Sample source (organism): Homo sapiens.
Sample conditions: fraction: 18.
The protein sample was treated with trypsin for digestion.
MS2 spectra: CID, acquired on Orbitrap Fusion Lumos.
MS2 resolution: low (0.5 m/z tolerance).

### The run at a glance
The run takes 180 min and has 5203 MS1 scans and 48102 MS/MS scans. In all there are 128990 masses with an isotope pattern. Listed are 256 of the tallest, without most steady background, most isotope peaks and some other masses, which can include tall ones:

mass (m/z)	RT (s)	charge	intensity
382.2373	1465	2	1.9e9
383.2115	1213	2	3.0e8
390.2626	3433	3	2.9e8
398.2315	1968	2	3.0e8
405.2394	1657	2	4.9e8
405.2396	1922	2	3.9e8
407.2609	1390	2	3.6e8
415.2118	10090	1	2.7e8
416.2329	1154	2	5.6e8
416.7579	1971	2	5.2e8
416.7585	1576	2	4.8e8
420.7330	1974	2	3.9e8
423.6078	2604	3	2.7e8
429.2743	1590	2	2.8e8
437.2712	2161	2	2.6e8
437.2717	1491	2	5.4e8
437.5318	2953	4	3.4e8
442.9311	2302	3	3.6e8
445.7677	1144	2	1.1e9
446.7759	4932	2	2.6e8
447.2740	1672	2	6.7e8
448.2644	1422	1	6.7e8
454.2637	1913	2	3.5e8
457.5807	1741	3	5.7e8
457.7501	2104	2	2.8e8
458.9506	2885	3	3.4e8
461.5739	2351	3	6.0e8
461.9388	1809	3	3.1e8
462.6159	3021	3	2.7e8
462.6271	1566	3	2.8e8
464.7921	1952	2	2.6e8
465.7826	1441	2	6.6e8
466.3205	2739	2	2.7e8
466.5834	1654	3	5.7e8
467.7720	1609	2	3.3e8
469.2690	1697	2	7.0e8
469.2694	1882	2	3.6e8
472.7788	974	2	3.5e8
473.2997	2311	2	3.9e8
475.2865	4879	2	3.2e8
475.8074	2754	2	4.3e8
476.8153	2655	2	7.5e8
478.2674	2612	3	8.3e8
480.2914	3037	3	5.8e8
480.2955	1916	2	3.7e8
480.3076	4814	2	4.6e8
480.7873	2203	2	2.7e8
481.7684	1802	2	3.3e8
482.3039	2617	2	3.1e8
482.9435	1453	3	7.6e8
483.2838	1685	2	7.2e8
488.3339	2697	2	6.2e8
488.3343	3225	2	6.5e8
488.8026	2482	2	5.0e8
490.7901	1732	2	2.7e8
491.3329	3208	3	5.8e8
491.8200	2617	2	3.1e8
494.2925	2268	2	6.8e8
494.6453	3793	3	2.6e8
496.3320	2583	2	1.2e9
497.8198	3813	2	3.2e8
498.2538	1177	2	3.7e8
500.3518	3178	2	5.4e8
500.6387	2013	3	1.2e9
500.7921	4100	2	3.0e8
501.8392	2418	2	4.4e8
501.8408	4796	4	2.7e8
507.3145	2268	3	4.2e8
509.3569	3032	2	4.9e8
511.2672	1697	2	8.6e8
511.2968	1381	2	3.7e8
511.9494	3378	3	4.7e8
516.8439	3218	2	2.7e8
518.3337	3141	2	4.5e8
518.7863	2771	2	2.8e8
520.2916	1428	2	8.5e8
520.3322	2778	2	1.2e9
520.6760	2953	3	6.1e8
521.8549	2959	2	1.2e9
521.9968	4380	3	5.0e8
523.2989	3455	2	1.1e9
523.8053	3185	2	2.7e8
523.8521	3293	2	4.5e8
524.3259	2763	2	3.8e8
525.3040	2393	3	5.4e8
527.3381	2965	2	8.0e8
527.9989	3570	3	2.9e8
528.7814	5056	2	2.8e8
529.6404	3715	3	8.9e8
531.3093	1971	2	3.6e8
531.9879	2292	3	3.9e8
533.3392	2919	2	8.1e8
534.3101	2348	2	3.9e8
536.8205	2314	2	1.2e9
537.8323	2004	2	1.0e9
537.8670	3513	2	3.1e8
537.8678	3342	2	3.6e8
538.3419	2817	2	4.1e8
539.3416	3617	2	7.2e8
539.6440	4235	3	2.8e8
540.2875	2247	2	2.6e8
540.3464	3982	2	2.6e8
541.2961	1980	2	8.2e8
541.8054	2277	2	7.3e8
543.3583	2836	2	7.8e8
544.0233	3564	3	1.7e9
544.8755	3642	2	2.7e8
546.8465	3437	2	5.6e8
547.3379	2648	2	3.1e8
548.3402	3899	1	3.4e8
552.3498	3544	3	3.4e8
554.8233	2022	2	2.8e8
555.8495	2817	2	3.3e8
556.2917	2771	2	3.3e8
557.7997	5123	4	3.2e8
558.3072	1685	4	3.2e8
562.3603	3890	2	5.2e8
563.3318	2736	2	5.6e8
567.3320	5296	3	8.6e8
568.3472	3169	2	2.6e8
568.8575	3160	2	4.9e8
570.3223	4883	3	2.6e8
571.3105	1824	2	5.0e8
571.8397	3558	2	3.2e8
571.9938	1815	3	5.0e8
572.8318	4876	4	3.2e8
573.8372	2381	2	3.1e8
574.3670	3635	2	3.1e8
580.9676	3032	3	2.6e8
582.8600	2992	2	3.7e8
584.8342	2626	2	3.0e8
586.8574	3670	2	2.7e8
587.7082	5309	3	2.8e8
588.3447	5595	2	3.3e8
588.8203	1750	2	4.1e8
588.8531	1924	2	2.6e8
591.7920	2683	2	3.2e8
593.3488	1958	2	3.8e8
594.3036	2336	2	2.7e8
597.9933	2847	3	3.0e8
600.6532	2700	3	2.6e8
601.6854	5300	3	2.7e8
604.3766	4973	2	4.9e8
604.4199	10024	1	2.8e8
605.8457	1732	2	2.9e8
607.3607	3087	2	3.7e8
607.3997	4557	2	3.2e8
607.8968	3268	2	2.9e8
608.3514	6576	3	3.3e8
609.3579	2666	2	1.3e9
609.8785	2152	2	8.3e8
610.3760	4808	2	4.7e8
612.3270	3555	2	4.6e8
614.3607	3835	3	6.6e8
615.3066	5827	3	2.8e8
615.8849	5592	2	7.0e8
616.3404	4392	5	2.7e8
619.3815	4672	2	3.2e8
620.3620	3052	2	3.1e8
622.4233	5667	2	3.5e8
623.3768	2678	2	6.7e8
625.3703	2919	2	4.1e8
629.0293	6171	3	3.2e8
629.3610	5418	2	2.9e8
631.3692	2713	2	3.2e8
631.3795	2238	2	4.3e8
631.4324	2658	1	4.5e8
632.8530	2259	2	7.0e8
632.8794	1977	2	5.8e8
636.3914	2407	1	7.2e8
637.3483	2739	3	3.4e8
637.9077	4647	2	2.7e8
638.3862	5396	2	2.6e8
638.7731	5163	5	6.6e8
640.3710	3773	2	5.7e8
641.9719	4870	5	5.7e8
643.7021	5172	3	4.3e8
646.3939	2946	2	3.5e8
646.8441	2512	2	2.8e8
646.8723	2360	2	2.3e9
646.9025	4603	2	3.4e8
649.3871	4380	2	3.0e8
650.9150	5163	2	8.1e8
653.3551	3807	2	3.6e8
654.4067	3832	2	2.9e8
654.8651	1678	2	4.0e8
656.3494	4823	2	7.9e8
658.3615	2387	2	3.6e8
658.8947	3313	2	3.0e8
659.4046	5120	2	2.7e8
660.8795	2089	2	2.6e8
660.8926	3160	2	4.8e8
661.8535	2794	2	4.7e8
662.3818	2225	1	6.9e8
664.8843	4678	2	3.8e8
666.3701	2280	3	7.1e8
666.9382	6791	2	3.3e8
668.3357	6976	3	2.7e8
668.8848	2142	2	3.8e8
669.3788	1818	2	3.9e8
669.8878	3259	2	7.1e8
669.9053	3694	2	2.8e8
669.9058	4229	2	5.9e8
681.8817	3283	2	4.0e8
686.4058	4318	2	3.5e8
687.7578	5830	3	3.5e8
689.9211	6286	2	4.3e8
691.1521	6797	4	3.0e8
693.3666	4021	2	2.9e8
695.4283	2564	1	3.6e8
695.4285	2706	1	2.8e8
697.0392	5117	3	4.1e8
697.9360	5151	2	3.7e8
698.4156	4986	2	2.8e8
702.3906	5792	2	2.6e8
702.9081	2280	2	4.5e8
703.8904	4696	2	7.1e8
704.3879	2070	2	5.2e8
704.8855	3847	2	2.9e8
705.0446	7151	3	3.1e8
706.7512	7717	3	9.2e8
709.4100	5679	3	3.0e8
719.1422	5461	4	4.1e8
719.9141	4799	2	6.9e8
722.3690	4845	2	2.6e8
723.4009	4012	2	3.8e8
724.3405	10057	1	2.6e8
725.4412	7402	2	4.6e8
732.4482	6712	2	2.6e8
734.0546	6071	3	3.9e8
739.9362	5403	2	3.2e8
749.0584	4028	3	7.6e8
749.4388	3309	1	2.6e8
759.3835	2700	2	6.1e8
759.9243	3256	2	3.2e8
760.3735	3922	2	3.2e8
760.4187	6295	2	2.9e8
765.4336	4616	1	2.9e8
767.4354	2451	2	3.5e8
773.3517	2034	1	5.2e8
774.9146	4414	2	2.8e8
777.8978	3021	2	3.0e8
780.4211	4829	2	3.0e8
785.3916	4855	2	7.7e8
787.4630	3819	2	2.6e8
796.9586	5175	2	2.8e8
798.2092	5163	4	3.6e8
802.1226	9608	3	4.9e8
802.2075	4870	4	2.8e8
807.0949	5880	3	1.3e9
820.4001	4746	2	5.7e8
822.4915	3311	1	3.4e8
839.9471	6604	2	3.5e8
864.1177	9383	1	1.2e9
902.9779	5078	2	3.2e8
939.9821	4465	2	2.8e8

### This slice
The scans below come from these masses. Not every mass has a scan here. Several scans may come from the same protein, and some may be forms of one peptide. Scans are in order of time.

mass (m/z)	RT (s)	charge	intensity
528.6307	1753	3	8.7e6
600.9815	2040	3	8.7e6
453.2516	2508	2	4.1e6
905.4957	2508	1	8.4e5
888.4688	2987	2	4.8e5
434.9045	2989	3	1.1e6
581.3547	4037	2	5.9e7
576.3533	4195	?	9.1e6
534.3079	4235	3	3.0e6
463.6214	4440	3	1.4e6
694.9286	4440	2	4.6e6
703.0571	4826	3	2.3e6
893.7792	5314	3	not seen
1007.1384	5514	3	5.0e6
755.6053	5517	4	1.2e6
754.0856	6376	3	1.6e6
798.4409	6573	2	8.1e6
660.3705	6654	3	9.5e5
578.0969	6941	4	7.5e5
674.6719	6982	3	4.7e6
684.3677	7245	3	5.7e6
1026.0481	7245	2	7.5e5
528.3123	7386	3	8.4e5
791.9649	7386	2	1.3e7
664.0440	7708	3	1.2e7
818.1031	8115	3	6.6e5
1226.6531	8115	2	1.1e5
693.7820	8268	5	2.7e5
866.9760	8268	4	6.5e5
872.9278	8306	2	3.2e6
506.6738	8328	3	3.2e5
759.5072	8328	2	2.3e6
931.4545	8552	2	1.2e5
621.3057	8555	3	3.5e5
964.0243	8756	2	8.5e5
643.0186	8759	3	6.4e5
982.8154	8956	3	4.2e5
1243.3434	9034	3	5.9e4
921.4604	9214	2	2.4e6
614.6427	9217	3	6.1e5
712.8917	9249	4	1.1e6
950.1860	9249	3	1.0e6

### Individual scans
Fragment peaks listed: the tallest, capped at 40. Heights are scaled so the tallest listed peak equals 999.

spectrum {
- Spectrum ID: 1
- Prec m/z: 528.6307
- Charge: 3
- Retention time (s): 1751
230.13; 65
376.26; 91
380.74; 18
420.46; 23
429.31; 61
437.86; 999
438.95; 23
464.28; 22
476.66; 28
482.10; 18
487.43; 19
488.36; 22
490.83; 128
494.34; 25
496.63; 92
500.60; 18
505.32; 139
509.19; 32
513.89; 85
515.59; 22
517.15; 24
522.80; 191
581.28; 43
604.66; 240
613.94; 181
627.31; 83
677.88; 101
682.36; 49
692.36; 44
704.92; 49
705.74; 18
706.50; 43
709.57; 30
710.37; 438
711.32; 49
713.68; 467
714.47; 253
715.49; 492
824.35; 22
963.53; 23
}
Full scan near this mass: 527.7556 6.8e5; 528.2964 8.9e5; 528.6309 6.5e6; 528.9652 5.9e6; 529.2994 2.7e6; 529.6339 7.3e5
Peak annotations:
  437.86 y5(2+)
  710.37 b4
  604.66 b8(2+)
  522.80 p-H2O(3+)
  505.32 y2
  490.83 b6(2+)
  376.26 y1
  627.31 y8(2+)
  711.32 b4 M+1
  692.36 b4-H2O
  581.28 b3
  494.34 b2
  963.53 b6-NH3
  488.36 y2-NH3
  824.35 b5
Sequence: [TMT6plex]-TYSENRVEK[TMT6plex]
Chance of being right: 99%
From: Parkinson disease protein 7 (PARK7, Q99497)

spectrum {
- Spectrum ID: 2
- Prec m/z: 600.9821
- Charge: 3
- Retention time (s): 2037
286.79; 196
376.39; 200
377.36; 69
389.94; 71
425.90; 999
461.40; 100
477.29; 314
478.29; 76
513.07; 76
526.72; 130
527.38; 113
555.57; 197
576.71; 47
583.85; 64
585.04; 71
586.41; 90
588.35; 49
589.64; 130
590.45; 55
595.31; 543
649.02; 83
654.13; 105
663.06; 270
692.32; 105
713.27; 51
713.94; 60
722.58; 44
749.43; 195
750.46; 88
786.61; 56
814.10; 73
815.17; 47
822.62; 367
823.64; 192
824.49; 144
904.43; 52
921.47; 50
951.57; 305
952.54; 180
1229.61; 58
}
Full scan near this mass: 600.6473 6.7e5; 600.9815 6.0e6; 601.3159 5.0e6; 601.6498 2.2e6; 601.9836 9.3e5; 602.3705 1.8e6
Peak annotations:
  425.90 b5(2+)
  595.31 p-H2O(3+)
  477.29 y2
  951.57 y7
  663.06 b10(2+)
  376.39 y1
  555.57 b8(2+)
  286.79 b3(2+)
  749.43 y5
  952.54 y7 M+1
  526.72 b7(2+)
  589.64 b9-H2O(2+)
  692.32 y4
  461.40 b6(2+)
  750.46 y5 M+1
  478.29 y2 M+1
  377.36 y1 M+1
  1229.61 y9
  904.43 b6-NH3
  713.27 b11(2+)
  921.47 b6
  588.35 y3-NH3
Sequence: [TMT6plex]-ARDYDAMGSQTK[TMT6plex]
Chance of being right: 99%
From: RuvB-like 2 (RUVBL2, Q9Y230)

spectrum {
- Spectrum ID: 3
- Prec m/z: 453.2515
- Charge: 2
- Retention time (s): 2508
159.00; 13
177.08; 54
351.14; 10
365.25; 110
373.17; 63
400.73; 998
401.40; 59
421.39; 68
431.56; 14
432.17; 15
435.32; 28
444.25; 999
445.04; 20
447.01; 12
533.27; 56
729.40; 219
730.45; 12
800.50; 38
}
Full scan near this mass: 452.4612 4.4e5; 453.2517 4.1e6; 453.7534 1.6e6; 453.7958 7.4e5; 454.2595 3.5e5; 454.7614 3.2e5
Peak annotations:
  729.40 b5
  373.17 y4
  533.27 b3
  177.08 y2
  800.50 b6
  730.45 b5 M+1
Sequence: [TMT6plex]-TMAPVAS
Chance of being right: 98%
From: Replication factor C subunit 2 (RFC2, P35250)

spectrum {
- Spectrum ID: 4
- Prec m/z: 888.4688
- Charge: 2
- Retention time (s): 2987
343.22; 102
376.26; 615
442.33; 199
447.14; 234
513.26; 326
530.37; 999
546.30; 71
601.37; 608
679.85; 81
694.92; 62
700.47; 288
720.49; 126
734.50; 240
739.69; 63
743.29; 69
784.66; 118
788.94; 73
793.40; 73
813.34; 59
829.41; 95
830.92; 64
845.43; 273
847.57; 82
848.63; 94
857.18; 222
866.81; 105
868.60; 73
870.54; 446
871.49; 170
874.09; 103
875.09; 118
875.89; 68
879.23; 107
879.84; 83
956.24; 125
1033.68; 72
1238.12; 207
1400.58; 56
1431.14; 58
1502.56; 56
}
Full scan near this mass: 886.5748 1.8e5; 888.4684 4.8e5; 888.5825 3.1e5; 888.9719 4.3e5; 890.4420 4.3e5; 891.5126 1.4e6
Peak annotations:
  376.26 y1
  447.14 y2
  857.18 b6
  720.49 y4
  879.23 p-H2O(2+)
  829.41 a6
  1033.68 y7
  743.29 b5
  694.92 y10(2+)
  1400.58 b11
Sequence: [TMT6plex]-GTPEENQASWAK[TMT6plex]
Chance of being right: 99%
From: Jupiter microtubule associated homolog 1 (JPT1, Q9UK76)

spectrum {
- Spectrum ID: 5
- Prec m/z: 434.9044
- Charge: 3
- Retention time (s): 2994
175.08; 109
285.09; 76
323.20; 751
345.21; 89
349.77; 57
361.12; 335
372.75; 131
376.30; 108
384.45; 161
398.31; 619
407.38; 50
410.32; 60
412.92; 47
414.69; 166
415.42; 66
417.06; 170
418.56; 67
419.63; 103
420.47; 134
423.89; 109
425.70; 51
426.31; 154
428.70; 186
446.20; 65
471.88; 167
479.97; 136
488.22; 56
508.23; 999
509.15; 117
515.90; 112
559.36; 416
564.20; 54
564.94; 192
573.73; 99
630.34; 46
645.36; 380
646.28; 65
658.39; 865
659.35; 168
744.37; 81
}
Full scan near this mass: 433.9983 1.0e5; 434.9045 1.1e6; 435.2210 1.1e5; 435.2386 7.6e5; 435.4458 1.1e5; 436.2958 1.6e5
Peak annotations:
  508.23 y4
  658.39 b4
  323.20 y5(2+)
  398.31 b5(2+)
  559.36 b3
  645.36 y5
  361.12 y3
  564.94 b8(2+)
  659.35 b4 M+1
  471.88 b6(2+)
  479.97 y8(2+)
  372.75 y6(2+)
  509.15 y4 M+1
  175.08 y1
  345.21 b1
  744.37 y6
  446.20 b2
  646.28 y5 M+1
Sequence: [TMT6plex]-DTIVHFGER
Chance of being right: 99%
From: NAD-dependent protein deacetylase sirtuin-7 (SIRT7, Q9NRC8)

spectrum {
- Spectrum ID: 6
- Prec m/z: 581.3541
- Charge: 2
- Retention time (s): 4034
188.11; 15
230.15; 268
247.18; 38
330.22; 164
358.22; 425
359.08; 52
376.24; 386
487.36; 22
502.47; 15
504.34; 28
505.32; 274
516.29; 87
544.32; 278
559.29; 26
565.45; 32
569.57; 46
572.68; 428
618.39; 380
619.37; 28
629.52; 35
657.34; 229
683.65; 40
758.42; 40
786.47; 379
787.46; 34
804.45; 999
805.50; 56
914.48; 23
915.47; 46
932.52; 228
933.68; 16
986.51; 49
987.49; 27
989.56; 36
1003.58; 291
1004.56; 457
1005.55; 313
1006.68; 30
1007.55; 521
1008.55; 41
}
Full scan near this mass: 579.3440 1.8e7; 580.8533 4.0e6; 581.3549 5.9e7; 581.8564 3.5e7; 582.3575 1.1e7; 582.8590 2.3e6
Peak annotations: none made
Sequence: no reliable match

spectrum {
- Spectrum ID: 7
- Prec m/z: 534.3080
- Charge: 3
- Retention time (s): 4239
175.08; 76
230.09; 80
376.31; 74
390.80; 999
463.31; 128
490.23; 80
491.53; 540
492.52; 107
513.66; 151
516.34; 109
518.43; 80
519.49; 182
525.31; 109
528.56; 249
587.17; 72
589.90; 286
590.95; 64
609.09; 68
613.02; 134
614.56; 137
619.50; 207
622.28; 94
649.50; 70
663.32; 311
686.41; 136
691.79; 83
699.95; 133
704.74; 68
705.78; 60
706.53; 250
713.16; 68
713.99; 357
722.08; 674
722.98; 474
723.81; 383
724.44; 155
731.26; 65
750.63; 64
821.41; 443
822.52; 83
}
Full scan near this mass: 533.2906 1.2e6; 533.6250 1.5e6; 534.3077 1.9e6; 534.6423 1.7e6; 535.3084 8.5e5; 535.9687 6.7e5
Peak annotations:
  390.80 y4(2+)
  821.41 b5
  713.99 b8(2+)
  663.32 b7(2+)
  589.90 b6(2+)
  706.53 b4
  528.56 p-H2O(3+)
  619.50 b3
  613.02 y8(2+)
  822.52 b5 M+1
  490.23 b2
  175.08 y1
Sequence: [TMT6plex]-FIESDK[TMT6plex]FTR
Chance of being right: 99%
From: Beta-adrenergic receptor kinase 1 (GRK2, P25098)

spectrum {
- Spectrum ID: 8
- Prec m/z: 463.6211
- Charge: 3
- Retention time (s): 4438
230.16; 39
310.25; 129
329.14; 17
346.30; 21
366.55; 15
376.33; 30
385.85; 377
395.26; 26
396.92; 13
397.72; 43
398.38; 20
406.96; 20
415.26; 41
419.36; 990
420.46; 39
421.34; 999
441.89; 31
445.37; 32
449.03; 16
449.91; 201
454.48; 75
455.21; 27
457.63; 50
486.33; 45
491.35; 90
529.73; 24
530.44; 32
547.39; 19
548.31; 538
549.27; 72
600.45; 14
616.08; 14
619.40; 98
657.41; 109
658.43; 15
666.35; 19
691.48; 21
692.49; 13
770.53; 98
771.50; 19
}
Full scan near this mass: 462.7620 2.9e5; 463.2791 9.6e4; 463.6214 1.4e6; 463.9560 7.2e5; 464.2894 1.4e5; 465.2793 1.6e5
Peak annotations:
  421.34 b7(2+)
  548.31 y3
  385.85 b6(2+)
  449.91 b8(2+)
  310.25 y4(2+)
  657.41 b5
  770.53 b6
  619.40 y4
  491.35 y2
  549.27 y3 M+1
  530.44 y3-H2O
  395.26 y6(2+)
  658.43 b5 M+1
  600.45 b4
Sequence: [TMT6plex]-VTVAGLAGK[TMT6plex]D
Chance of being right: 99%
From: Parkinson disease protein 7 (PARK7, Q99497)

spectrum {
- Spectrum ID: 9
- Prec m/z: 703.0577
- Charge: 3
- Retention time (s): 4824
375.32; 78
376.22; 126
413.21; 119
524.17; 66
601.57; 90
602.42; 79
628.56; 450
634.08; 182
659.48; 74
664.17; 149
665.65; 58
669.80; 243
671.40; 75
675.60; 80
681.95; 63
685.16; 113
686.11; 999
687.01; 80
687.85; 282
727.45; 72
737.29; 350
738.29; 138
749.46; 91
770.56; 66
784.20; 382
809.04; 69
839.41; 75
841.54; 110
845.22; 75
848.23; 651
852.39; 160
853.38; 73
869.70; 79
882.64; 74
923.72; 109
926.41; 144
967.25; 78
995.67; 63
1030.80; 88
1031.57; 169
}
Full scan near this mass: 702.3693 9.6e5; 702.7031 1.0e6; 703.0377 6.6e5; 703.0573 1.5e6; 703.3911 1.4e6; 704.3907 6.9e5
Peak annotations:
  686.11 b10(2+)
  848.23 b13(2+)
  628.56 b9(2+)
  784.20 b12(2+)
  737.29 y6
  669.80 y10(2+)
  634.08 y9(2+)
  852.39 y7
  738.29 y6 M+1
  413.21 y3
  841.54 b7
  923.72 b14(2+)
  967.25 b15(2+)
  853.38 y7 M+1
  524.17 y4-NH3
  770.56 b6
Sequence: [TMT6plex]-VTVAGLAGK[TMT6plex]DPVQC[Trioxidation]SR
Chance of being right: 85%
Other candidates: another sequence or form (confidence 15%)
From: Parkinson disease protein 7 (PARK7, Q99497)

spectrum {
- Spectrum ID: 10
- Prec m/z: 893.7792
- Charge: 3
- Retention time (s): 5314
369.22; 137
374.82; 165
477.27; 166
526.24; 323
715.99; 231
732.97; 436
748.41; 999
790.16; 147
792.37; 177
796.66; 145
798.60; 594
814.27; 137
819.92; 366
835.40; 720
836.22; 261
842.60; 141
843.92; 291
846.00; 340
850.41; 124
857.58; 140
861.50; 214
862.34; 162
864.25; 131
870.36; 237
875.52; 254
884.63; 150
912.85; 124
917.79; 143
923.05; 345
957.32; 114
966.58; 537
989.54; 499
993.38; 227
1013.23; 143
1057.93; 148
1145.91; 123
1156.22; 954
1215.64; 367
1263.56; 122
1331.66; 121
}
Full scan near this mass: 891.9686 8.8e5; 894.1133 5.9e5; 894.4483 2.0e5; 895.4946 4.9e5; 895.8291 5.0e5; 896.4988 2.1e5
Peak annotations:
  748.41 y7
  1156.22 b20(2+)
  835.40 y8
  966.58 b16(2+)
  989.54 b7
  732.97 y14(2+)
  1215.64 b9
  923.05 b15(2+)
  846.00 y16(2+)
  843.92 b13(2+)
  836.22 y8 M+1
  993.38 y10
  374.82 y7(2+)
  369.22 y3
Sequence: [TMT6plex]-TPPDTTFPEPTC[Carbamidomethyl]LSASPPNAPPR
Chance of being right: 90%
From: Rho GTPase-activating protein 10 (ARHGAP10, A1A4S6)

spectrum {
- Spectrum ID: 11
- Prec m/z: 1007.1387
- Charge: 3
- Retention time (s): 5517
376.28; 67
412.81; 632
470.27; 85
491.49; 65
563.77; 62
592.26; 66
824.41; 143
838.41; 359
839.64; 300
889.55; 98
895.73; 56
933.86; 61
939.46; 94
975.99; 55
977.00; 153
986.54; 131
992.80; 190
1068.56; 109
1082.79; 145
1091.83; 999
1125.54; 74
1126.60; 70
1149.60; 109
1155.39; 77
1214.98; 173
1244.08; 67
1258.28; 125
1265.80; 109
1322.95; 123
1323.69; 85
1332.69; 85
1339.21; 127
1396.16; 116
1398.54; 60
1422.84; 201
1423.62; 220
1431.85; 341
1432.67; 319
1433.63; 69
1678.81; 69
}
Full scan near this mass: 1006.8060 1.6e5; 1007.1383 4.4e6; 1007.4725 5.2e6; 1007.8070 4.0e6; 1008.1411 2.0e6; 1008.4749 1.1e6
Peak annotations:
  1091.83 y16(2+)
  412.81 y4(2+)
  838.41 b5
  1214.98 y18(2+)
  1082.79 y16-H2O(2+)
  824.41 y4
  1258.28 b19(2+)
  1322.95 b20(2+)
  1068.56 y6
  889.55 y12(2+)
  939.46 b6 or y5
  1323.69 b10-H2O
  470.27 y5(2+) or b6(2+)
  1155.39 b8
  1125.54 y7
  1678.81 y11
  376.28 y1
  592.26 b3
  491.49 b2
  563.77 y7(2+)
Sequence: [TMT6plex]-NFTMDTESSVYNFEGEDYREK[TMT6plex]
Chance of being right: 99%
From: SWI/SNF-related matrix-associated actin-dependent regulator of chromatin subfamily A member 5 (SMARCA5, O60264)

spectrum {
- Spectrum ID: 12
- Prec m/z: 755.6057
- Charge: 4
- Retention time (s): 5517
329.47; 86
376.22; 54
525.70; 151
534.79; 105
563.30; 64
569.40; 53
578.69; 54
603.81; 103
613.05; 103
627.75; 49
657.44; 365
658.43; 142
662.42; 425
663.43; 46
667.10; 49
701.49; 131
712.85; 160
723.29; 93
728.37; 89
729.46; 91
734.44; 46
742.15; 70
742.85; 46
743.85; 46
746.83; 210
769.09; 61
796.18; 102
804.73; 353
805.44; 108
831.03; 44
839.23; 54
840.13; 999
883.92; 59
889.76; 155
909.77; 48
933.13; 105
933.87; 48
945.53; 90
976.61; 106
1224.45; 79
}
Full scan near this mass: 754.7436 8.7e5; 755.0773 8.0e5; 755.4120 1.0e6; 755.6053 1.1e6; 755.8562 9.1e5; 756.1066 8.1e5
Same neutral mass as scan 11, in a different charge state and at about the same time. The peaks in common include that scan's y1, y7(2+) and y12(2+).
Peak annotations:
  840.13 y11(2+)
  662.42 b10-H2O(2+)
  889.76 y12(2+)
  701.49 y9(2+)
  976.61 y14(2+) or b15(2+)
  534.79 y6(2+) or b7(2+)
  933.13 y13(2+)
  723.29 b4
  728.37 y16(3+)
  1224.45 b9-H2O
  563.30 y7(2+)
  376.22 y1
  627.75 y8(2+)
  743.85 b11-H2O(2+)
  831.03 y11-H2O(2+)
Sequence: [TMT6plex]-NFTMDTESSVYNFEGEDYREK[TMT6plex]
Chance of being right: 99%
From: SWI/SNF-related matrix-associated actin-dependent regulator of chromatin subfamily A member 5 (SMARCA5, O60264)

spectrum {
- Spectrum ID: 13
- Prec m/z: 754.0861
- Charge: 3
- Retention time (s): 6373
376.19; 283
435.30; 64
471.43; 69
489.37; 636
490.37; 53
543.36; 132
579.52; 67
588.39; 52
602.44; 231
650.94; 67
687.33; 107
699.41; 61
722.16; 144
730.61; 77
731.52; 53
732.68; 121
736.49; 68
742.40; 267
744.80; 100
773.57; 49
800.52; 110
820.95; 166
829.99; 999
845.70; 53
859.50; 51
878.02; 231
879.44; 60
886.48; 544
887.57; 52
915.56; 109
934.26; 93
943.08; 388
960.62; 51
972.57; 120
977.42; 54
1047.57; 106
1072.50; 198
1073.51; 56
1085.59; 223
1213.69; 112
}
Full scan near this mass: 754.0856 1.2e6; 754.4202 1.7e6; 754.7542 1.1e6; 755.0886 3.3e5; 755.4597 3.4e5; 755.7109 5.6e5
Peak annotations:
  829.99 b13(2+)
  489.37 y2
  886.48 b14(2+)
  943.08 b15(2+)
  376.19 y1
  602.44 y3
  1085.59 b8
  820.95 b13-H2O(2+)
  543.36 b8(2+)
  972.57 b7
  1213.69 b9
  800.52 b5
  915.56 b6
  687.33 b4
  1047.57 y7
  934.26 b15-H2O(2+)
  650.94 b10(2+)
  579.52 y8-H2O(2+)
  699.41 b11-H2O(2+)
  490.37 y2 M+1
  845.70 y5
  588.39 y8(2+)
  960.62 y6
Sequence: [TMT6plex]-IQSELDGLQSDNEILK[TMT6plex]
Chance of being right: 99%
From: Centrosomal protein of 83 kDa (CEP83, Q9Y592)

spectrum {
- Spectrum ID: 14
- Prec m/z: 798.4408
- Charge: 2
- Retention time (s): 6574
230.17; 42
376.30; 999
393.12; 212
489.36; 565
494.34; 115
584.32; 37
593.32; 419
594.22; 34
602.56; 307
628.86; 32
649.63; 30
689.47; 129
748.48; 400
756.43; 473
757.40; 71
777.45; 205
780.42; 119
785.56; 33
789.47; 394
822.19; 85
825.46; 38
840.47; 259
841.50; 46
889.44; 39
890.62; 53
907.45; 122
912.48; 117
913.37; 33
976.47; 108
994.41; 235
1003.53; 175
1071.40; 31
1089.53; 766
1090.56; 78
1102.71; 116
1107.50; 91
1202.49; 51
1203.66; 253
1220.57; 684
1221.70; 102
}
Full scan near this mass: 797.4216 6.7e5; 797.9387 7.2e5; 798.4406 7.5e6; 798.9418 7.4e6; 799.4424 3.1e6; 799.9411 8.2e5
Peak annotations:
  376.30 y1
  1089.53 b7-H2O
  1220.57 b8
  489.36 y2
  756.43 b4
  593.32 b3
  789.47 p-H2O(2+)
  602.56 y3 or y8(2+)
  840.47 y5
  1203.66 y8
  994.41 b6
  393.12 b1
  1003.53 y6
  689.47 y4
  907.45 b5
  1102.71 y7
  494.34 b2
  976.47 b6-H2O
  1221.70 b8 M+1
  1107.50 b7
  1090.56 b7-H2O M+1
  757.40 b4 M+1
  1202.49 b8-H2O
  841.50 y5 M+1
  889.44 b5-H2O
  584.32 y3-H2O
  594.22 b3 M+1
Sequence: [TMT6plex]-YTVYC[Trioxidation]SLIK[TMT6plex]
Chance of being right: 90%
From: Eukaryotic translation initiation factor 3 subunit M (EIF3M, Q7L2H7)

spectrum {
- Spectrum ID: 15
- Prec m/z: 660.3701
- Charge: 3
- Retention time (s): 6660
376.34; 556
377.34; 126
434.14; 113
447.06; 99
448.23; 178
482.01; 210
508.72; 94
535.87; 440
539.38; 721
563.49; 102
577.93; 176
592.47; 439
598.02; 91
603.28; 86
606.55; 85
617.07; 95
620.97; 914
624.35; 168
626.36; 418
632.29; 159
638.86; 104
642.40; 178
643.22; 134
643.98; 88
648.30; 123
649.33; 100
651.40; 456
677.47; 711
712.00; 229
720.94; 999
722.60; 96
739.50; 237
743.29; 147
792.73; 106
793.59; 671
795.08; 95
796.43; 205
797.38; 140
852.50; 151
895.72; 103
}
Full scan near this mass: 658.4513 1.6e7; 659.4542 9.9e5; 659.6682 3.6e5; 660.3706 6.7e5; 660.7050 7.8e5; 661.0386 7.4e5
Peak annotations:
  720.94 b13(2+)
  620.97 b11(2+)
  539.38 y2
  677.47 b12(2+)
  793.59 b14-H2O(2+)
  376.34 y1
  535.87 b9(2+)
  592.47 b10(2+)
  626.36 y3
  739.50 y4
  712.00 b13-H2O(2+)
  796.43 y5
  377.34 y1 M+1
Sequence: [TMT6plex]-EAPASGWAALGLSYK[TMT6plex]
Chance of being right: 99%
From: Gamma-tubulin complex component 4 (TUBGCP4, Q9UGJ1)

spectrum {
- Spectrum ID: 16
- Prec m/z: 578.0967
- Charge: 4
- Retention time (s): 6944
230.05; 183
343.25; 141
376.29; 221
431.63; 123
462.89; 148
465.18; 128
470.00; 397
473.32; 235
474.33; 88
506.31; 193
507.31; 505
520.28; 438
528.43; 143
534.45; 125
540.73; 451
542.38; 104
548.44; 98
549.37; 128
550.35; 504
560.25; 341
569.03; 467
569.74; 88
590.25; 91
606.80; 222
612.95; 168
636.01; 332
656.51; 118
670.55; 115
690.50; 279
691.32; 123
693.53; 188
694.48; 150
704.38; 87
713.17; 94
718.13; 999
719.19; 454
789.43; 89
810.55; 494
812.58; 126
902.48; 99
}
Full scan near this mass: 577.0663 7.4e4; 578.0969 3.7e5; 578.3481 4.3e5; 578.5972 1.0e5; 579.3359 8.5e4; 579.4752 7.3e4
Peak annotations: none made
Sequence: no peptide assigned

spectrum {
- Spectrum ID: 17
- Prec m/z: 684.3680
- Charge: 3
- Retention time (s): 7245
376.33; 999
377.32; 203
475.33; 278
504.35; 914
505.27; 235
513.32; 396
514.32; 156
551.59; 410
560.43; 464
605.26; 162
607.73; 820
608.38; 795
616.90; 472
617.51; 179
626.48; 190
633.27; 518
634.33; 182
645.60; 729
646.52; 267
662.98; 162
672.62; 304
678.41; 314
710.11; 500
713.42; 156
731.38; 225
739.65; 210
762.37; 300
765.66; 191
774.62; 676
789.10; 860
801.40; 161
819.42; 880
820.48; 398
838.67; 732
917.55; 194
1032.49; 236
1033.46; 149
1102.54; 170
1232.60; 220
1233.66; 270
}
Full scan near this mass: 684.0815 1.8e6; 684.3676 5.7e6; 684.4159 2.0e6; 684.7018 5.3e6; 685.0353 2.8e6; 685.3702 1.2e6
Peak annotations:
  376.33 y1
  504.35 y2
  819.42 y5
  838.67 b13(2+)
  645.60 b10(2+)
  774.62 b12(2+)
  633.27 y3
  710.11 b11(2+)
  616.90 b9(2+)
  560.43 b8(2+)
  820.48 y5 M+1
  513.32 b3
  678.41 p-H2O(3+)
  762.37 y4
  1032.49 b7
  505.27 y2 M+1
  731.38 b5
  1232.60 b9
  377.32 y1 M+1
  917.55 b6
  634.33 y3 M+1
  801.40 y5-H2O
  514.32 b3 M+1
  713.42 b5-H2O
  1033.46 b7 M+1
Sequence: [TMT6plex]-IVASMWDSLGEEQK[TMT6plex]
Chance of being right: 99%
From: TOX high mobility group box family member 2 (TOX2, Q96NM4) (or a close relative)

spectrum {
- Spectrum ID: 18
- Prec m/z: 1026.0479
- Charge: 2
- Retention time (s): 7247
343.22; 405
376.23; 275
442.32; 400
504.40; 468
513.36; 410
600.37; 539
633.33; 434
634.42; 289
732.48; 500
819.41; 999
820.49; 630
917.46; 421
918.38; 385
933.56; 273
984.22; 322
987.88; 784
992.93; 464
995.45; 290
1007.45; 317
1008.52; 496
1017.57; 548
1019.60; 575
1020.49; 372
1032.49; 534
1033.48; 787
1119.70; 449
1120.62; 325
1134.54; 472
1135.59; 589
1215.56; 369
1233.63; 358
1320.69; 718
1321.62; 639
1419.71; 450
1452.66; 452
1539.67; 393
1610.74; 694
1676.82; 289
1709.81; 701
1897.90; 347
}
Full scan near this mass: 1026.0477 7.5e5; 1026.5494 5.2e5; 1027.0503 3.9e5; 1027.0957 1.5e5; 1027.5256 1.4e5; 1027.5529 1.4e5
The same neutral mass as scan 17, in a different charge state and at about the same time. The peaks in common include scan 17's b3, b6, b7, y1, y2, y3 and y5.
Peak annotations:
  819.41 y5
  1320.69 y9
  1321.62 y9 M+1
  820.49 y5 M+1
  1019.60 y7
  600.37 b4
  1032.49 b7
  1134.54 y8
  504.40 y2
  633.33 y3
  917.46 b6
  513.36 b3
  343.22 b1
  442.32 b2
  1020.49 y7 M+1
  376.23 y1
Sequence: [TMT6plex]-IVASMWDSLGEEQK[TMT6plex]
Chance of being right: 99%
From: TOX high mobility group box family member 2 (TOX2, Q96NM4) (or a close relative)

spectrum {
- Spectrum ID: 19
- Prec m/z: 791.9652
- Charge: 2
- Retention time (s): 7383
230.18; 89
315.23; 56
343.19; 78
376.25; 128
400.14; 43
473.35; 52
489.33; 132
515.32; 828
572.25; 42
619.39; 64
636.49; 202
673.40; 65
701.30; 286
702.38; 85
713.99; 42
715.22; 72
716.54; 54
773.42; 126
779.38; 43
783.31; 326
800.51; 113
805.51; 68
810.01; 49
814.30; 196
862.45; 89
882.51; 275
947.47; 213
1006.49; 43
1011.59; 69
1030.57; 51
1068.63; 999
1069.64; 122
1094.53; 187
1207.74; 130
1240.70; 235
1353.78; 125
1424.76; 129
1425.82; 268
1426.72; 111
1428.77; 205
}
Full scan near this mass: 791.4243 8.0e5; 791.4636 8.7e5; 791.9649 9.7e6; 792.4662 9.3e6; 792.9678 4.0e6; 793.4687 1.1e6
Peak annotations:
  1068.63 y7
  515.32 b3
  701.30 b5
  882.51 y5
  1240.70 y9
  947.47 b7
  636.49 y3
  1094.53 b8
  489.33 y2
  1207.74 b9
  376.25 y1
  1069.64 y7 M+1
  800.51 b6
  702.38 b5 M+1
  343.19 b1
  1011.59 y6
  673.40 a5
  619.39 y3-NH3
  315.23 a1
  400.14 b2
  572.25 b4
Sequence: [TMT6plex]-LGDGEVFFLK[TMT6plex]
Chance of being right: 99%
From: Rho GTPase-activating protein 10 (ARHGAP10, A1A4S6)

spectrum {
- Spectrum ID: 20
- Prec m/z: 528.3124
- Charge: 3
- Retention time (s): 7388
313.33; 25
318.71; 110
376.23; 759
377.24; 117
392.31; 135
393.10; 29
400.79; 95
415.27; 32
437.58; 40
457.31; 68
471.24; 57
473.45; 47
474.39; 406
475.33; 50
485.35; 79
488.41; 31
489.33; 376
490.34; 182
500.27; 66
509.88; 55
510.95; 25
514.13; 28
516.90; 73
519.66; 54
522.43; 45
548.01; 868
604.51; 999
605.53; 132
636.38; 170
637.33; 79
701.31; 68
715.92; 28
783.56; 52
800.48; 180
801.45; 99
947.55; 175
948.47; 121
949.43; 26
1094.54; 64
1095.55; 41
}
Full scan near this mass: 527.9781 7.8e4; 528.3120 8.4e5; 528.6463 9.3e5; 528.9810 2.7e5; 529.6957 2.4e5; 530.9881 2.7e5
Same neutral mass as scan 19, at another charge and at about the same time. Shared peaks include that scan's b5, b6, b7, b8, y1, y2 and y3.
Peak annotations:
  604.51 b9(2+)
  548.01 b8(2+)
  376.23 y1
  474.39 b7(2+)
  489.33 y2
  800.48 b6
  947.55 b7
  636.38 y3
  948.47 b7 M+1
  377.24 y1 M+1
  318.71 y3(2+)
  801.45 b6 M+1
  400.79 b6(2+)
  637.33 y3 M+1
  701.31 b5
  1094.54 b8
  471.24 y2-H2O
  783.56 y4
  1095.55 b8 M+1
Sequence: [TMT6plex]-LGDGEVFFLK[TMT6plex]
Chance of being right: 99%
From: Rho GTPase-activating protein 10 (ARHGAP10, A1A4S6)

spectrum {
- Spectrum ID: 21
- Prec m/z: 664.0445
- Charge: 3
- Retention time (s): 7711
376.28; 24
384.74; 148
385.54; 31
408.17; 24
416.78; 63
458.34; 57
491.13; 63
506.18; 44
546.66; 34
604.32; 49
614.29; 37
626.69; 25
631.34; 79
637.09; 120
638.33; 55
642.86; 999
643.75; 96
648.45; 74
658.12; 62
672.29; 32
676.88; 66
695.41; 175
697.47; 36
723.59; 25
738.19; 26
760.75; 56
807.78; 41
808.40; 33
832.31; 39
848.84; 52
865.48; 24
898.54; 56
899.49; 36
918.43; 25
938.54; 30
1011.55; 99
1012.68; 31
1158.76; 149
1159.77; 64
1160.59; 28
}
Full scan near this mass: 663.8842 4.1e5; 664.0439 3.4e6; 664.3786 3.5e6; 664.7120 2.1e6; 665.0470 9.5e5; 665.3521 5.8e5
Peak annotations:
  695.41 y4
  1158.76 b8
  1011.55 b7
  648.45 b9(2+)
  676.88 b10(2+)
  1159.77 b8 M+1
  416.78 y5(2+)
  898.54 b6
  832.31 y5
  899.49 b6 M+1
  697.47 b4
  1012.68 b7 M+1
  376.28 y1
Sequence: [TMT6plex]-LQLLSNLFHGM[Oxidation]DK[TMT6plex]
Chance of being right: 99%
From: Eukaryotic translation initiation factor 3 subunit M (EIF3M, Q7L2H7)

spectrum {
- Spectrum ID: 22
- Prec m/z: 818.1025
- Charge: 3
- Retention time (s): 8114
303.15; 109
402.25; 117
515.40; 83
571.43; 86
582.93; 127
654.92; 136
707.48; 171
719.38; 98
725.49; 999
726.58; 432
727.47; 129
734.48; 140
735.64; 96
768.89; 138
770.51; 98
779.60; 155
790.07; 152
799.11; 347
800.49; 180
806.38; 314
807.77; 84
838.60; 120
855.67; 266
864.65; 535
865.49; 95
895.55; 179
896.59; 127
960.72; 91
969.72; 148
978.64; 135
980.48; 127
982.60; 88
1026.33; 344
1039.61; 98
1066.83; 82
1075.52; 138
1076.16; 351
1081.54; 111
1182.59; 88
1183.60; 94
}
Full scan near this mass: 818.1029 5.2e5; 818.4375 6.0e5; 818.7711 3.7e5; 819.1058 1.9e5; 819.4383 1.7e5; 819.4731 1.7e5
Peak annotations:
  725.49 y6
  864.65 b15(2+)
  726.58 y6 M+1
  799.11 b14-H2O(2+)
  1026.33 b18(2+)
  855.67 b15-H2O(2+)
  895.55 y8
  707.48 b11(2+) or y6-H2O
  779.60 b13(2+)
  969.72 b17(2+)
  734.48 b4
  1075.52 b19(2+)
  654.92 b10-H2O(2+)
  896.59 y8 M+1
  980.48 b6
  838.60 y7
  402.25 y3
  1081.54 b7
  303.15 y2
  770.51 b13-H2O(2+)
  1039.61 y10
  1183.60 y12
  960.72 b17-H2O(2+)
  982.60 y9
  1182.59 b8
  571.43 b3
  807.77 b14(2+)
  515.40 y4
Sequence: [TMT6plex]-DLIYDMTTSGSGSGLPLLVQR
Chance of being right: 99%
From: TGF-beta receptor type-1 (TGFBR1, P36897)

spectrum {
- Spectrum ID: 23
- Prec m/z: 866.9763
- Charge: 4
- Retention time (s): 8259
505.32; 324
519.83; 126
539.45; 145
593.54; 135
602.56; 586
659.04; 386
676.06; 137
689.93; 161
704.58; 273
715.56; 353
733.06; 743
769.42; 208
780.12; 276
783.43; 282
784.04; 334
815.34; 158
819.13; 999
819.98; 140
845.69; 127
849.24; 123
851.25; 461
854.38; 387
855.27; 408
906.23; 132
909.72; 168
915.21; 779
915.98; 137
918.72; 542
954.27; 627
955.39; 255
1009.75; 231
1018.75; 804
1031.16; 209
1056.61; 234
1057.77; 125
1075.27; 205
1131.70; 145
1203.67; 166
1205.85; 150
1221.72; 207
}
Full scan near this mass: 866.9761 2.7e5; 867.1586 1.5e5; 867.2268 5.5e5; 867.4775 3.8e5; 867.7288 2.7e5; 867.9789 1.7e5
Peak annotations:
  819.13 y13(2+)
  1018.75 y17(2+)
  915.21 b15(2+)
  733.06 y11(2+)
  954.27 y16(2+)
  918.72 y15(2+)
  854.38 y14(2+)
  505.32 y2
  783.43 y12(2+)
  780.12 b12(2+)
  704.58 y10(2+)
  1056.61 b8
  1009.75 y6 or y17-H2O(2+)
  769.42 b5
  1075.27 y18(2+)
  909.72 y15-H2O(2+)
  1203.67 b9
  1131.70 y19(2+)
  676.06 y9(2+)
  906.23 b15-H2O(2+)
  845.69 y14-H2O(2+)
  1057.77 b8 M+1
Sequence: [TMT6plex]-LISPESTVM[Oxidation]LLEAQAATGGIIDPHRNEK[TMT6plex]
Chance of being right: 99%
From: Desmoplakin (DSP, P15924)

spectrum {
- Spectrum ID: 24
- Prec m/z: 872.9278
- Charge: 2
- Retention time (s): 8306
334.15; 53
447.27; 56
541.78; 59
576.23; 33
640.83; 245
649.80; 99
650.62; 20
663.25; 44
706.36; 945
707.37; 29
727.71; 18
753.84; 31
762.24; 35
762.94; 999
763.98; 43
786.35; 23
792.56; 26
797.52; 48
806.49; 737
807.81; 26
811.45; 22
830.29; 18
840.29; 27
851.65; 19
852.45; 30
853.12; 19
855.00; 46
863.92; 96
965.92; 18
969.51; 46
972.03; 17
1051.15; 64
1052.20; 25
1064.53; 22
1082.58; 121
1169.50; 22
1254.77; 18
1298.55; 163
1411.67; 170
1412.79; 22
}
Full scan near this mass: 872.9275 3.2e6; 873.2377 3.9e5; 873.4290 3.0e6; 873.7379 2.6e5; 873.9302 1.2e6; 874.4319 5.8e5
Peak annotations:
  1411.67 b10
  1298.55 b9
  1082.58 b7
  863.92 p-H2O(2+)
  447.27 y4
  334.15 y3
  969.51 b6
  663.25 y6
  576.23 y5
  840.29 b5
  1064.53 b7-H2O
  1412.79 b10 M+1
  1169.50 b8
Sequence: [TMT6plex]-GYFNEELSEILSD
Chance of being right: 90%
From: Desmoplakin (DSP, P15924)

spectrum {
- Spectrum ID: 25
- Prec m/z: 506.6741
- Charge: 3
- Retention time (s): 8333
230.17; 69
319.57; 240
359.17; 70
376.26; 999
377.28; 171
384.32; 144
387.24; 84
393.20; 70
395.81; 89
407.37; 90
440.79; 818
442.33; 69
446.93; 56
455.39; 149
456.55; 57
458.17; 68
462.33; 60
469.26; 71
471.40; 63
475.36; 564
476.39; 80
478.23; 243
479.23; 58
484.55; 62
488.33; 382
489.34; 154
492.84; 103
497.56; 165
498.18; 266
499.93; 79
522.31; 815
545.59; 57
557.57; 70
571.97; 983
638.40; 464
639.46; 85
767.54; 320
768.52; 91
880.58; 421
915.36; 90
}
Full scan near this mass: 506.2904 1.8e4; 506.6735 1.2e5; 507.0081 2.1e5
Peak annotations:
  376.26 y1
  571.97 b8(2+)
  440.79 b6(2+)
  522.31 b7(2+)
  475.36 y2
  638.40 y3
  880.58 b6
  767.54 b5
  377.28 y1 M+1
  384.32 b5(2+)
  768.52 b5 M+1
  639.46 y3 M+1
  476.39 y2 M+1
  359.17 y1-NH3
  557.57 b3
Sequence: [TMT6plex]-LTIPILYVK[TMT6plex]
Chance of being right: 99%
From: Glycogen synthase kinase-3 alpha (GSK3A, P49840)

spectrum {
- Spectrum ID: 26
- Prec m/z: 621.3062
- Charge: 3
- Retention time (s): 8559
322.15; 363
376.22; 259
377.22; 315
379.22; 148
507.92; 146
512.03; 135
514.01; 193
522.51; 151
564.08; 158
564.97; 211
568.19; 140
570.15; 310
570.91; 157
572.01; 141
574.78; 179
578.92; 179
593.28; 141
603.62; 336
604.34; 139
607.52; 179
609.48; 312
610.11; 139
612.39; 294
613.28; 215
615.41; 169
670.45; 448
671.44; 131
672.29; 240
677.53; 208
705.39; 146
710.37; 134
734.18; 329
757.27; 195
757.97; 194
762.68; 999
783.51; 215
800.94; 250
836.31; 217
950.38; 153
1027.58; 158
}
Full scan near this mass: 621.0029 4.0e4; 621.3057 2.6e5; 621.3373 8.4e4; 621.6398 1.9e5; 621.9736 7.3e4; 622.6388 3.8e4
Peak annotations:
  670.45 b4
  672.29 y4
  783.51 b5
  615.41 p-H2O(3+)
  1027.58 b7
  950.38 y6
  512.03 y3
  671.44 b4 M+1
Sequence: [TMT6plex]-VLDILEDYC[Carbamidomethyl]M[Oxidation]W[Trp->Kynurenin]R
Chance of being right: 85%
Other candidates: another sequence or form (confidence 15%)
From: SWI/SNF-related matrix-associated actin-dependent regulator of chromatin subfamily A member 5 (SMARCA5, O60264)

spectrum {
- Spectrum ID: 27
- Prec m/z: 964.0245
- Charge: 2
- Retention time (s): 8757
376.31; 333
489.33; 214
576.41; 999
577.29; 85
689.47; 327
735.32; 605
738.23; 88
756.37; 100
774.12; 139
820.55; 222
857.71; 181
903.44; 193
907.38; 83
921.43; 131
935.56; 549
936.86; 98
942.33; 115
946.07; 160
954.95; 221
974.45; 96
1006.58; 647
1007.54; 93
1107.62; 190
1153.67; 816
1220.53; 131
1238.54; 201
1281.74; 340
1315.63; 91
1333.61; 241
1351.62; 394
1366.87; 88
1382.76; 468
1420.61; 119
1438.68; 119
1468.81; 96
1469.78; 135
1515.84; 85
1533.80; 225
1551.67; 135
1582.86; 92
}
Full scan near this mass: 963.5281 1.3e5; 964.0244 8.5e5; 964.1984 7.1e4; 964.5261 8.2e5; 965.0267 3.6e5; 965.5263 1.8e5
Peak annotations:
  576.41 y3
  1153.67 y8
  1006.58 y7
  935.56 y6
  1382.76 y10
  1351.62 b13
  1281.74 y9
  376.31 y1
  689.47 y4
  1333.61 b13-H2O
  1533.80 b15-H2O
  820.55 y5
  954.95 p-H2O(2+)
  489.33 y2
  1238.54 b12
  903.44 b9-H2O
  1107.62 b11
  1551.67 b15
  921.43 b9
  1220.53 b12-H2O
  1438.68 b14
  1420.61 b14-H2O
  756.37 b8-H2O
  974.45 b10-H2O
  1007.54 y7 M+1
  1582.86 y12
  577.29 y3 M+1
Sequence: SGSLSLTQFADMISLK[TMT6plex]
Chance of being right: 99%
From: Desmoplakin (DSP, P15924)

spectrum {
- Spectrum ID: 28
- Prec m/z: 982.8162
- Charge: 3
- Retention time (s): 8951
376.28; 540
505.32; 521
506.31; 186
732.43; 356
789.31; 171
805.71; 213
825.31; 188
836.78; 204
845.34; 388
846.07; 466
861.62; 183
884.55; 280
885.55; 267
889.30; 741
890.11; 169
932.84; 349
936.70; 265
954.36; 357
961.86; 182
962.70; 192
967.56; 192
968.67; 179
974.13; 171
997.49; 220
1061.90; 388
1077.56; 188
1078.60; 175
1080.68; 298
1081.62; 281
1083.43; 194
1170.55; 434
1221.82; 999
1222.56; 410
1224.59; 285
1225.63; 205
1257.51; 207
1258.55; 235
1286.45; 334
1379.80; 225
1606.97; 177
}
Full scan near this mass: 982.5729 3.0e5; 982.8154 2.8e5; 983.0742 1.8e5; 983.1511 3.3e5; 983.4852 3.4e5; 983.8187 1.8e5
Peak annotations:
  1221.82 b23(2+)
  889.30 y14(2+)
  376.28 y1
  505.32 y2
  1170.55 b11
  845.34 y13(2+)
  1061.90 y17(2+)
  954.36 b9
  732.43 y4
  932.84 y15(2+)
  1286.45 b24(2+)
  1224.59 y8
  997.49 y16(2+)
  805.71 b16(2+)
  1257.51 b12
  1225.63 y8 M+1
  1083.43 b10
  962.70 y6
  1077.56 y7
  825.31 b8
  506.31 y2 M+1
  861.62 y5
Sequence: SSSFSDTLEESSPIAAIFDTENLEK[TMT6plex]
Chance of being right: 99%
From: Desmoplakin (DSP, P15924)

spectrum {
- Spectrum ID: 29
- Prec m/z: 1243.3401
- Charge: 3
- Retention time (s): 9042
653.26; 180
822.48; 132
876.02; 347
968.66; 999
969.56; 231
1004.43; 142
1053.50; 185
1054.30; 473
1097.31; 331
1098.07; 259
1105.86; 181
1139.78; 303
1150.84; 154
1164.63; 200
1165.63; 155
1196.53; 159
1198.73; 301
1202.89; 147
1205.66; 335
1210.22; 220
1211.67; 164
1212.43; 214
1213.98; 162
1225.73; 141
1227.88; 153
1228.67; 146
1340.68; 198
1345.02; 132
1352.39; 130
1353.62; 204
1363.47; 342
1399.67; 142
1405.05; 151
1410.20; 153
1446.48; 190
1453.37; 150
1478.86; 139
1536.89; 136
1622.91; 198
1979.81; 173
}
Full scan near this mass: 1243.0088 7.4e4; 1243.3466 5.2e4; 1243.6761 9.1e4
Peak annotations:
  968.66 b14(2+)
  1097.31 b17(2+)
  1353.62 b22(2+)
  1164.63 b9
  1053.50 b16(2+)
  1196.53 b19(2+)
  1165.63 b9 M+1
  1150.84 y8
  1410.20 b23(2+)
  1453.37 b24(2+)
  1004.43 b15(2+) or y7-H2O
  822.48 y5
Sequence: [TMT6plex]-FNGSTEALDK[TMT6plex]LDADAVSPTVSQLSAVFEK[TMT6plex] with an M+1 precursor
Chance of being right: 65%
Other candidates: [TMT6plex]-FN[Deamidated]GSTEALDK[TMT6plex]LDADAVSPTVSQLSAVFEK[TMT6plex] (confidence 25%); another sequence or form (confidence 10%)
From: Neurabin-2 (PPP1R9B, Q96SB3)

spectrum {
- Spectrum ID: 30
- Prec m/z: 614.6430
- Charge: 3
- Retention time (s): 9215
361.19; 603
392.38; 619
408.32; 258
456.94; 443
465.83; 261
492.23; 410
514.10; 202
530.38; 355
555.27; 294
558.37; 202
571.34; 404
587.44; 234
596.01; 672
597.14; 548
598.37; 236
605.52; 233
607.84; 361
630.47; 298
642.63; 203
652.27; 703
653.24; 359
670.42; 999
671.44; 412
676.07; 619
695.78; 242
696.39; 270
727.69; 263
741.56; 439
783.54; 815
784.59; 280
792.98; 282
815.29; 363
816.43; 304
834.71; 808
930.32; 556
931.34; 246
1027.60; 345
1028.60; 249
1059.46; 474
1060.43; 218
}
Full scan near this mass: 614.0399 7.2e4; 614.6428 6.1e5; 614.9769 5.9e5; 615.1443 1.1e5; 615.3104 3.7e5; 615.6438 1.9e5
Relative to scan 26, the neutral mass is about 19.99 Da lighter. Shared peaks include scan 26's b4, b5 and b7. Moved by the same mass: scan 26's y3 to 492.23, y4 to 652.27, y6 to 930.32.
Peak annotations:
  670.42 b4
  783.54 b5
  834.71 b11(2+)
  652.27 y4
  596.01 b8(2+)
  676.07 b9(2+)
  361.19 y2
  930.32 y6
  1059.46 y7
  456.94 b6(2+)
  741.56 b10(2+)
  671.44 b4 M+1
  492.23 y3
  815.29 y5
  653.24 y4 M+1
  530.38 y7(2+)
  1027.60 b7
  784.59 b5 M+1
  465.83 y6(2+)
  408.32 y5(2+)
  1028.60 b7 M+1
  931.34 y6 M+1
  1060.43 y7 M+1
  514.10 b7(2+)
Sequence: [TMT6plex]-VLDILEDYC[Carbamidomethyl]MWR
Chance of being right: 99%
From: SWI/SNF-related matrix-associated actin-dependent regulator of chromatin subfamily A member 5 (SMARCA5, O60264)

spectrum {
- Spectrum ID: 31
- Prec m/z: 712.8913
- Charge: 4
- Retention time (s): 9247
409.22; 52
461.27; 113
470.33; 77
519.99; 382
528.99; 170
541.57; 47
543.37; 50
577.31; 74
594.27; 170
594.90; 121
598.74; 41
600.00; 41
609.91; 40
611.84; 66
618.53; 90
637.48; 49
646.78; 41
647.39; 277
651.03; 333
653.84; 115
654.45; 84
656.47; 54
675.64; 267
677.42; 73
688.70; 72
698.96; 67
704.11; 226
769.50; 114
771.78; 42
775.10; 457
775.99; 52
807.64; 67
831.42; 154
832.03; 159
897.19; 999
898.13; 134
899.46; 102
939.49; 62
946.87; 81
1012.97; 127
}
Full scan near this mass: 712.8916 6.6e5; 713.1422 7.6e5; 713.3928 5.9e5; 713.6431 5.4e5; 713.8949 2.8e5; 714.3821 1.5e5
Peak annotations:
  897.19 y17(2+)
  775.10 y15(2+)
  651.03 b10(2+)
  528.99 b8(2+)
  831.42 y16(2+)
  653.84 y13(2+)
  769.50 b5
  618.53 y12(2+)
  946.87 y18(2+)
  939.49 b7-H2O
  409.22 y3
  543.37 b3
  637.48 y5
Sequence: [TMT6plex]-LISPESTVMLLEAQAATGGIIDPHR
Chance of being right: 90%
From: Desmoplakin (DSP, P15924)

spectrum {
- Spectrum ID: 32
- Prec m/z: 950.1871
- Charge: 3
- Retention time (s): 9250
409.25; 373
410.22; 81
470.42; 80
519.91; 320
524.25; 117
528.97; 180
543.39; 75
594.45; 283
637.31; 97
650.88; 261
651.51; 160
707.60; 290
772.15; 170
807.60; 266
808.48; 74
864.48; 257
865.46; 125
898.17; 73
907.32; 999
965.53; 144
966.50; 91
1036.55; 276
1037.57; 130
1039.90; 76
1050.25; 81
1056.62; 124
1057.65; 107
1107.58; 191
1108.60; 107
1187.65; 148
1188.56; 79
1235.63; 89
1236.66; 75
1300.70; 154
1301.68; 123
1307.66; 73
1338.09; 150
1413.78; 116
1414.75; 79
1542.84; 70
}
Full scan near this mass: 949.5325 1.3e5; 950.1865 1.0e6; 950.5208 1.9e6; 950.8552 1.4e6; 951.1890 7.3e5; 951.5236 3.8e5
The same neutral mass as scan 31, at another charge and at about the same time. Recurring here: that scan's b3, b8(2+), b10(2+), y3 and y5.
Peak annotations:
  907.32 b15(2+)
  409.25 y3
  519.91 b8-H2O(2+)
  707.60 b11(2+)
  594.45 b9(2+)
  1036.55 y10
  807.60 b13(2+)
  650.88 b10(2+)
  864.48 y8
  1107.58 y11
  528.97 b8(2+)
  772.15 b12(2+)
  1300.70 b10
  1338.09 b24(2+)
  1187.65 b9
  965.53 y9
  1037.57 y10 M+1
  865.46 y8 M+1
  1056.62 b8
  1301.68 b10 M+1
  524.25 y4
  1413.78 b11
  1108.60 y11 M+1
  637.31 y5
  966.50 y9 M+1
  1235.63 y12
  410.22 y3 M+1
  1050.25 b19(2+)
  1188.56 b9 M+1
  1414.75 b11 M+1
  1236.66 y12 M+1
  543.39 b3
  898.17 b15-H2O(2+)
  1542.84 b12
Sequence: [TMT6plex]-LISPESTVMLLEAQAATGGIIDPHR
Chance of being right: 99%
From: Desmoplakin (DSP, P15924)

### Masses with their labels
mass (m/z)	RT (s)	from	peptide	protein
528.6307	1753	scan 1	[TMT6plex]-TYSENRVEK[TMT6plex]	PARK7
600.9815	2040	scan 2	[TMT6plex]-ARDYDAMGSQTK[TMT6plex]	RUVBL2
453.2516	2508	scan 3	[TMT6plex]-TMAPVAS	RFC2
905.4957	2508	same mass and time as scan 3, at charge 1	[TMT6plex]-TMAPVAS	RFC2
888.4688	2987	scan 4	[TMT6plex]-GTPEENQASWAK[TMT6plex]	JPT1
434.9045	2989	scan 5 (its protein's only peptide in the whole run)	[TMT6plex]-DTIVHFGER	SIRT7 (rests on one peptide)
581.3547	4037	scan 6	not assigned	-
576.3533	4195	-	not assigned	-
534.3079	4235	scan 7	[TMT6plex]-FIESDK[TMT6plex]FTR	GRK2
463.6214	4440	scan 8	[TMT6plex]-VTVAGLAGK[TMT6plex]D	PARK7
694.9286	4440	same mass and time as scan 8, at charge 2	[TMT6plex]-VTVAGLAGK[TMT6plex]D	PARK7
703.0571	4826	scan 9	[TMT6plex]-VTVAGLAGK[TMT6plex]DPVQC[Trioxidation]SR	PARK7
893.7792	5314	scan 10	[TMT6plex]-TPPDTTFPEPTC[Carbamidomethyl]LSASPPNAPPR	ARHGAP10
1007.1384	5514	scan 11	[TMT6plex]-NFTMDTESSVYNFEGEDYREK[TMT6plex]	SMARCA5
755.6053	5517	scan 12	[TMT6plex]-NFTMDTESSVYNFEGEDYREK[TMT6plex]	SMARCA5
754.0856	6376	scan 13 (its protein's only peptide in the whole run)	[TMT6plex]-IQSELDGLQSDNEILK[TMT6plex]	CEP83 (rests on one peptide)
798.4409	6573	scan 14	[TMT6plex]-YTVYC[Trioxidation]SLIK[TMT6plex]	EIF3M
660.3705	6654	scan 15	[TMT6plex]-EAPASGWAALGLSYK[TMT6plex]	TUBGCP4
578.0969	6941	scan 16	not assigned	-
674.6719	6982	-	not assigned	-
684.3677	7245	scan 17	[TMT6plex]-IVASMWDSLGEEQK[TMT6plex]	TOX2 (or a close relative)
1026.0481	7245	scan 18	[TMT6plex]-IVASMWDSLGEEQK[TMT6plex]	TOX2 (or a close relative)
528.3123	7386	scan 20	[TMT6plex]-LGDGEVFFLK[TMT6plex]	ARHGAP10
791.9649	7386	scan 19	[TMT6plex]-LGDGEVFFLK[TMT6plex]	ARHGAP10
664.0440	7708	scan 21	[TMT6plex]-LQLLSNLFHGM[Oxidation]DK[TMT6plex]	EIF3M
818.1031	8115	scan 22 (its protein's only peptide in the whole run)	[TMT6plex]-DLIYDMTTSGSGSGLPLLVQR	TGFBR1 (rests on one peptide)
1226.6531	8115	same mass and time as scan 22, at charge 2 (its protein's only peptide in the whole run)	[TMT6plex]-DLIYDMTTSGSGSGLPLLVQR	TGFBR1 (rests on one peptide)
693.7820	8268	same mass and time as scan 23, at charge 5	[TMT6plex]-LISPESTVM[Oxidation]LLEAQAATGGIIDPHRNEK[TMT6plex]	DSP
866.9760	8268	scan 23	[TMT6plex]-LISPESTVM[Oxidation]LLEAQAATGGIIDPHRNEK[TMT6plex]	DSP
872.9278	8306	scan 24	[TMT6plex]-GYFNEELSEILSD	DSP
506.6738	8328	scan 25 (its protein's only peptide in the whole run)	[TMT6plex]-LTIPILYVK[TMT6plex]	GSK3A (rests on one peptide)
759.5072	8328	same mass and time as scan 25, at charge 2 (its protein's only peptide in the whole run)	[TMT6plex]-LTIPILYVK[TMT6plex]	GSK3A (rests on one peptide)
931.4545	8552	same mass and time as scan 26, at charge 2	[TMT6plex]-VLDILEDYC[Carbamidomethyl]M[Oxidation]W[Trp->Kynurenin]R	SMARCA5
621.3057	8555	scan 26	[TMT6plex]-VLDILEDYC[Carbamidomethyl]M[Oxidation]W[Trp->Kynurenin]R	SMARCA5
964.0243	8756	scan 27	SGSLSLTQFADMISLK[TMT6plex]	DSP
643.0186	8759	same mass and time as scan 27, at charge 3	SGSLSLTQFADMISLK[TMT6plex]	DSP
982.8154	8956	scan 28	SSSFSDTLEESSPIAAIFDTENLEK[TMT6plex]	DSP
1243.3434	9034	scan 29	[TMT6plex]-FNGSTEALDK[TMT6plex]LDADAVSPTVSQLSAVFEK[TMT6plex] with an M+1 precursor (uncertain)	PPP1R9B
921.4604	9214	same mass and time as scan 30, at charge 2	[TMT6plex]-VLDILEDYC[Carbamidomethyl]MWR	SMARCA5
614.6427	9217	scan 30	[TMT6plex]-VLDILEDYC[Carbamidomethyl]MWR	SMARCA5
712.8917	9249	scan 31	[TMT6plex]-LISPESTVMLLEAQAATGGIIDPHR	DSP
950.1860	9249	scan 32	[TMT6plex]-LISPESTVMLLEAQAATGGIIDPHR	DSP

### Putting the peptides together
- Scans 1, 8 and 9: 3 peptides of Parkinson disease protein 7 (PARK7, Q99497). These scans cover residues 33-48 and 140-148 of its 189 residues.
- Scans 10, 19 and 20: 2 peptides of Rho GTPase-activating protein 10 (ARHGAP10, A1A4S6). These scans cover residues 313-322 and 576-598 of its 786 residues.
- Scans 11, 12, 26 and 30: 2 peptides of SWI/SNF-related matrix-associated actin-dependent regulator of chromatin subfamily A member 5 (SMARCA5, O60264). These scans cover residues 511-522 and 702-722 of its 1052 residues.
- Scans 14 and 21: 2 peptides of Eukaryotic translation initiation factor 3 subunit M (EIF3M, Q7L2H7). These scans cover residues 103-115 and 121-129 of its 374 residues.
- Scans 23, 24, 27, 28, 31 and 32: 5 peptides of Desmoplakin (DSP, P15924). These scans cover residues 2039-2066, 2395-2407, 2549-2564 and 2606-2630 of its 2871 residues.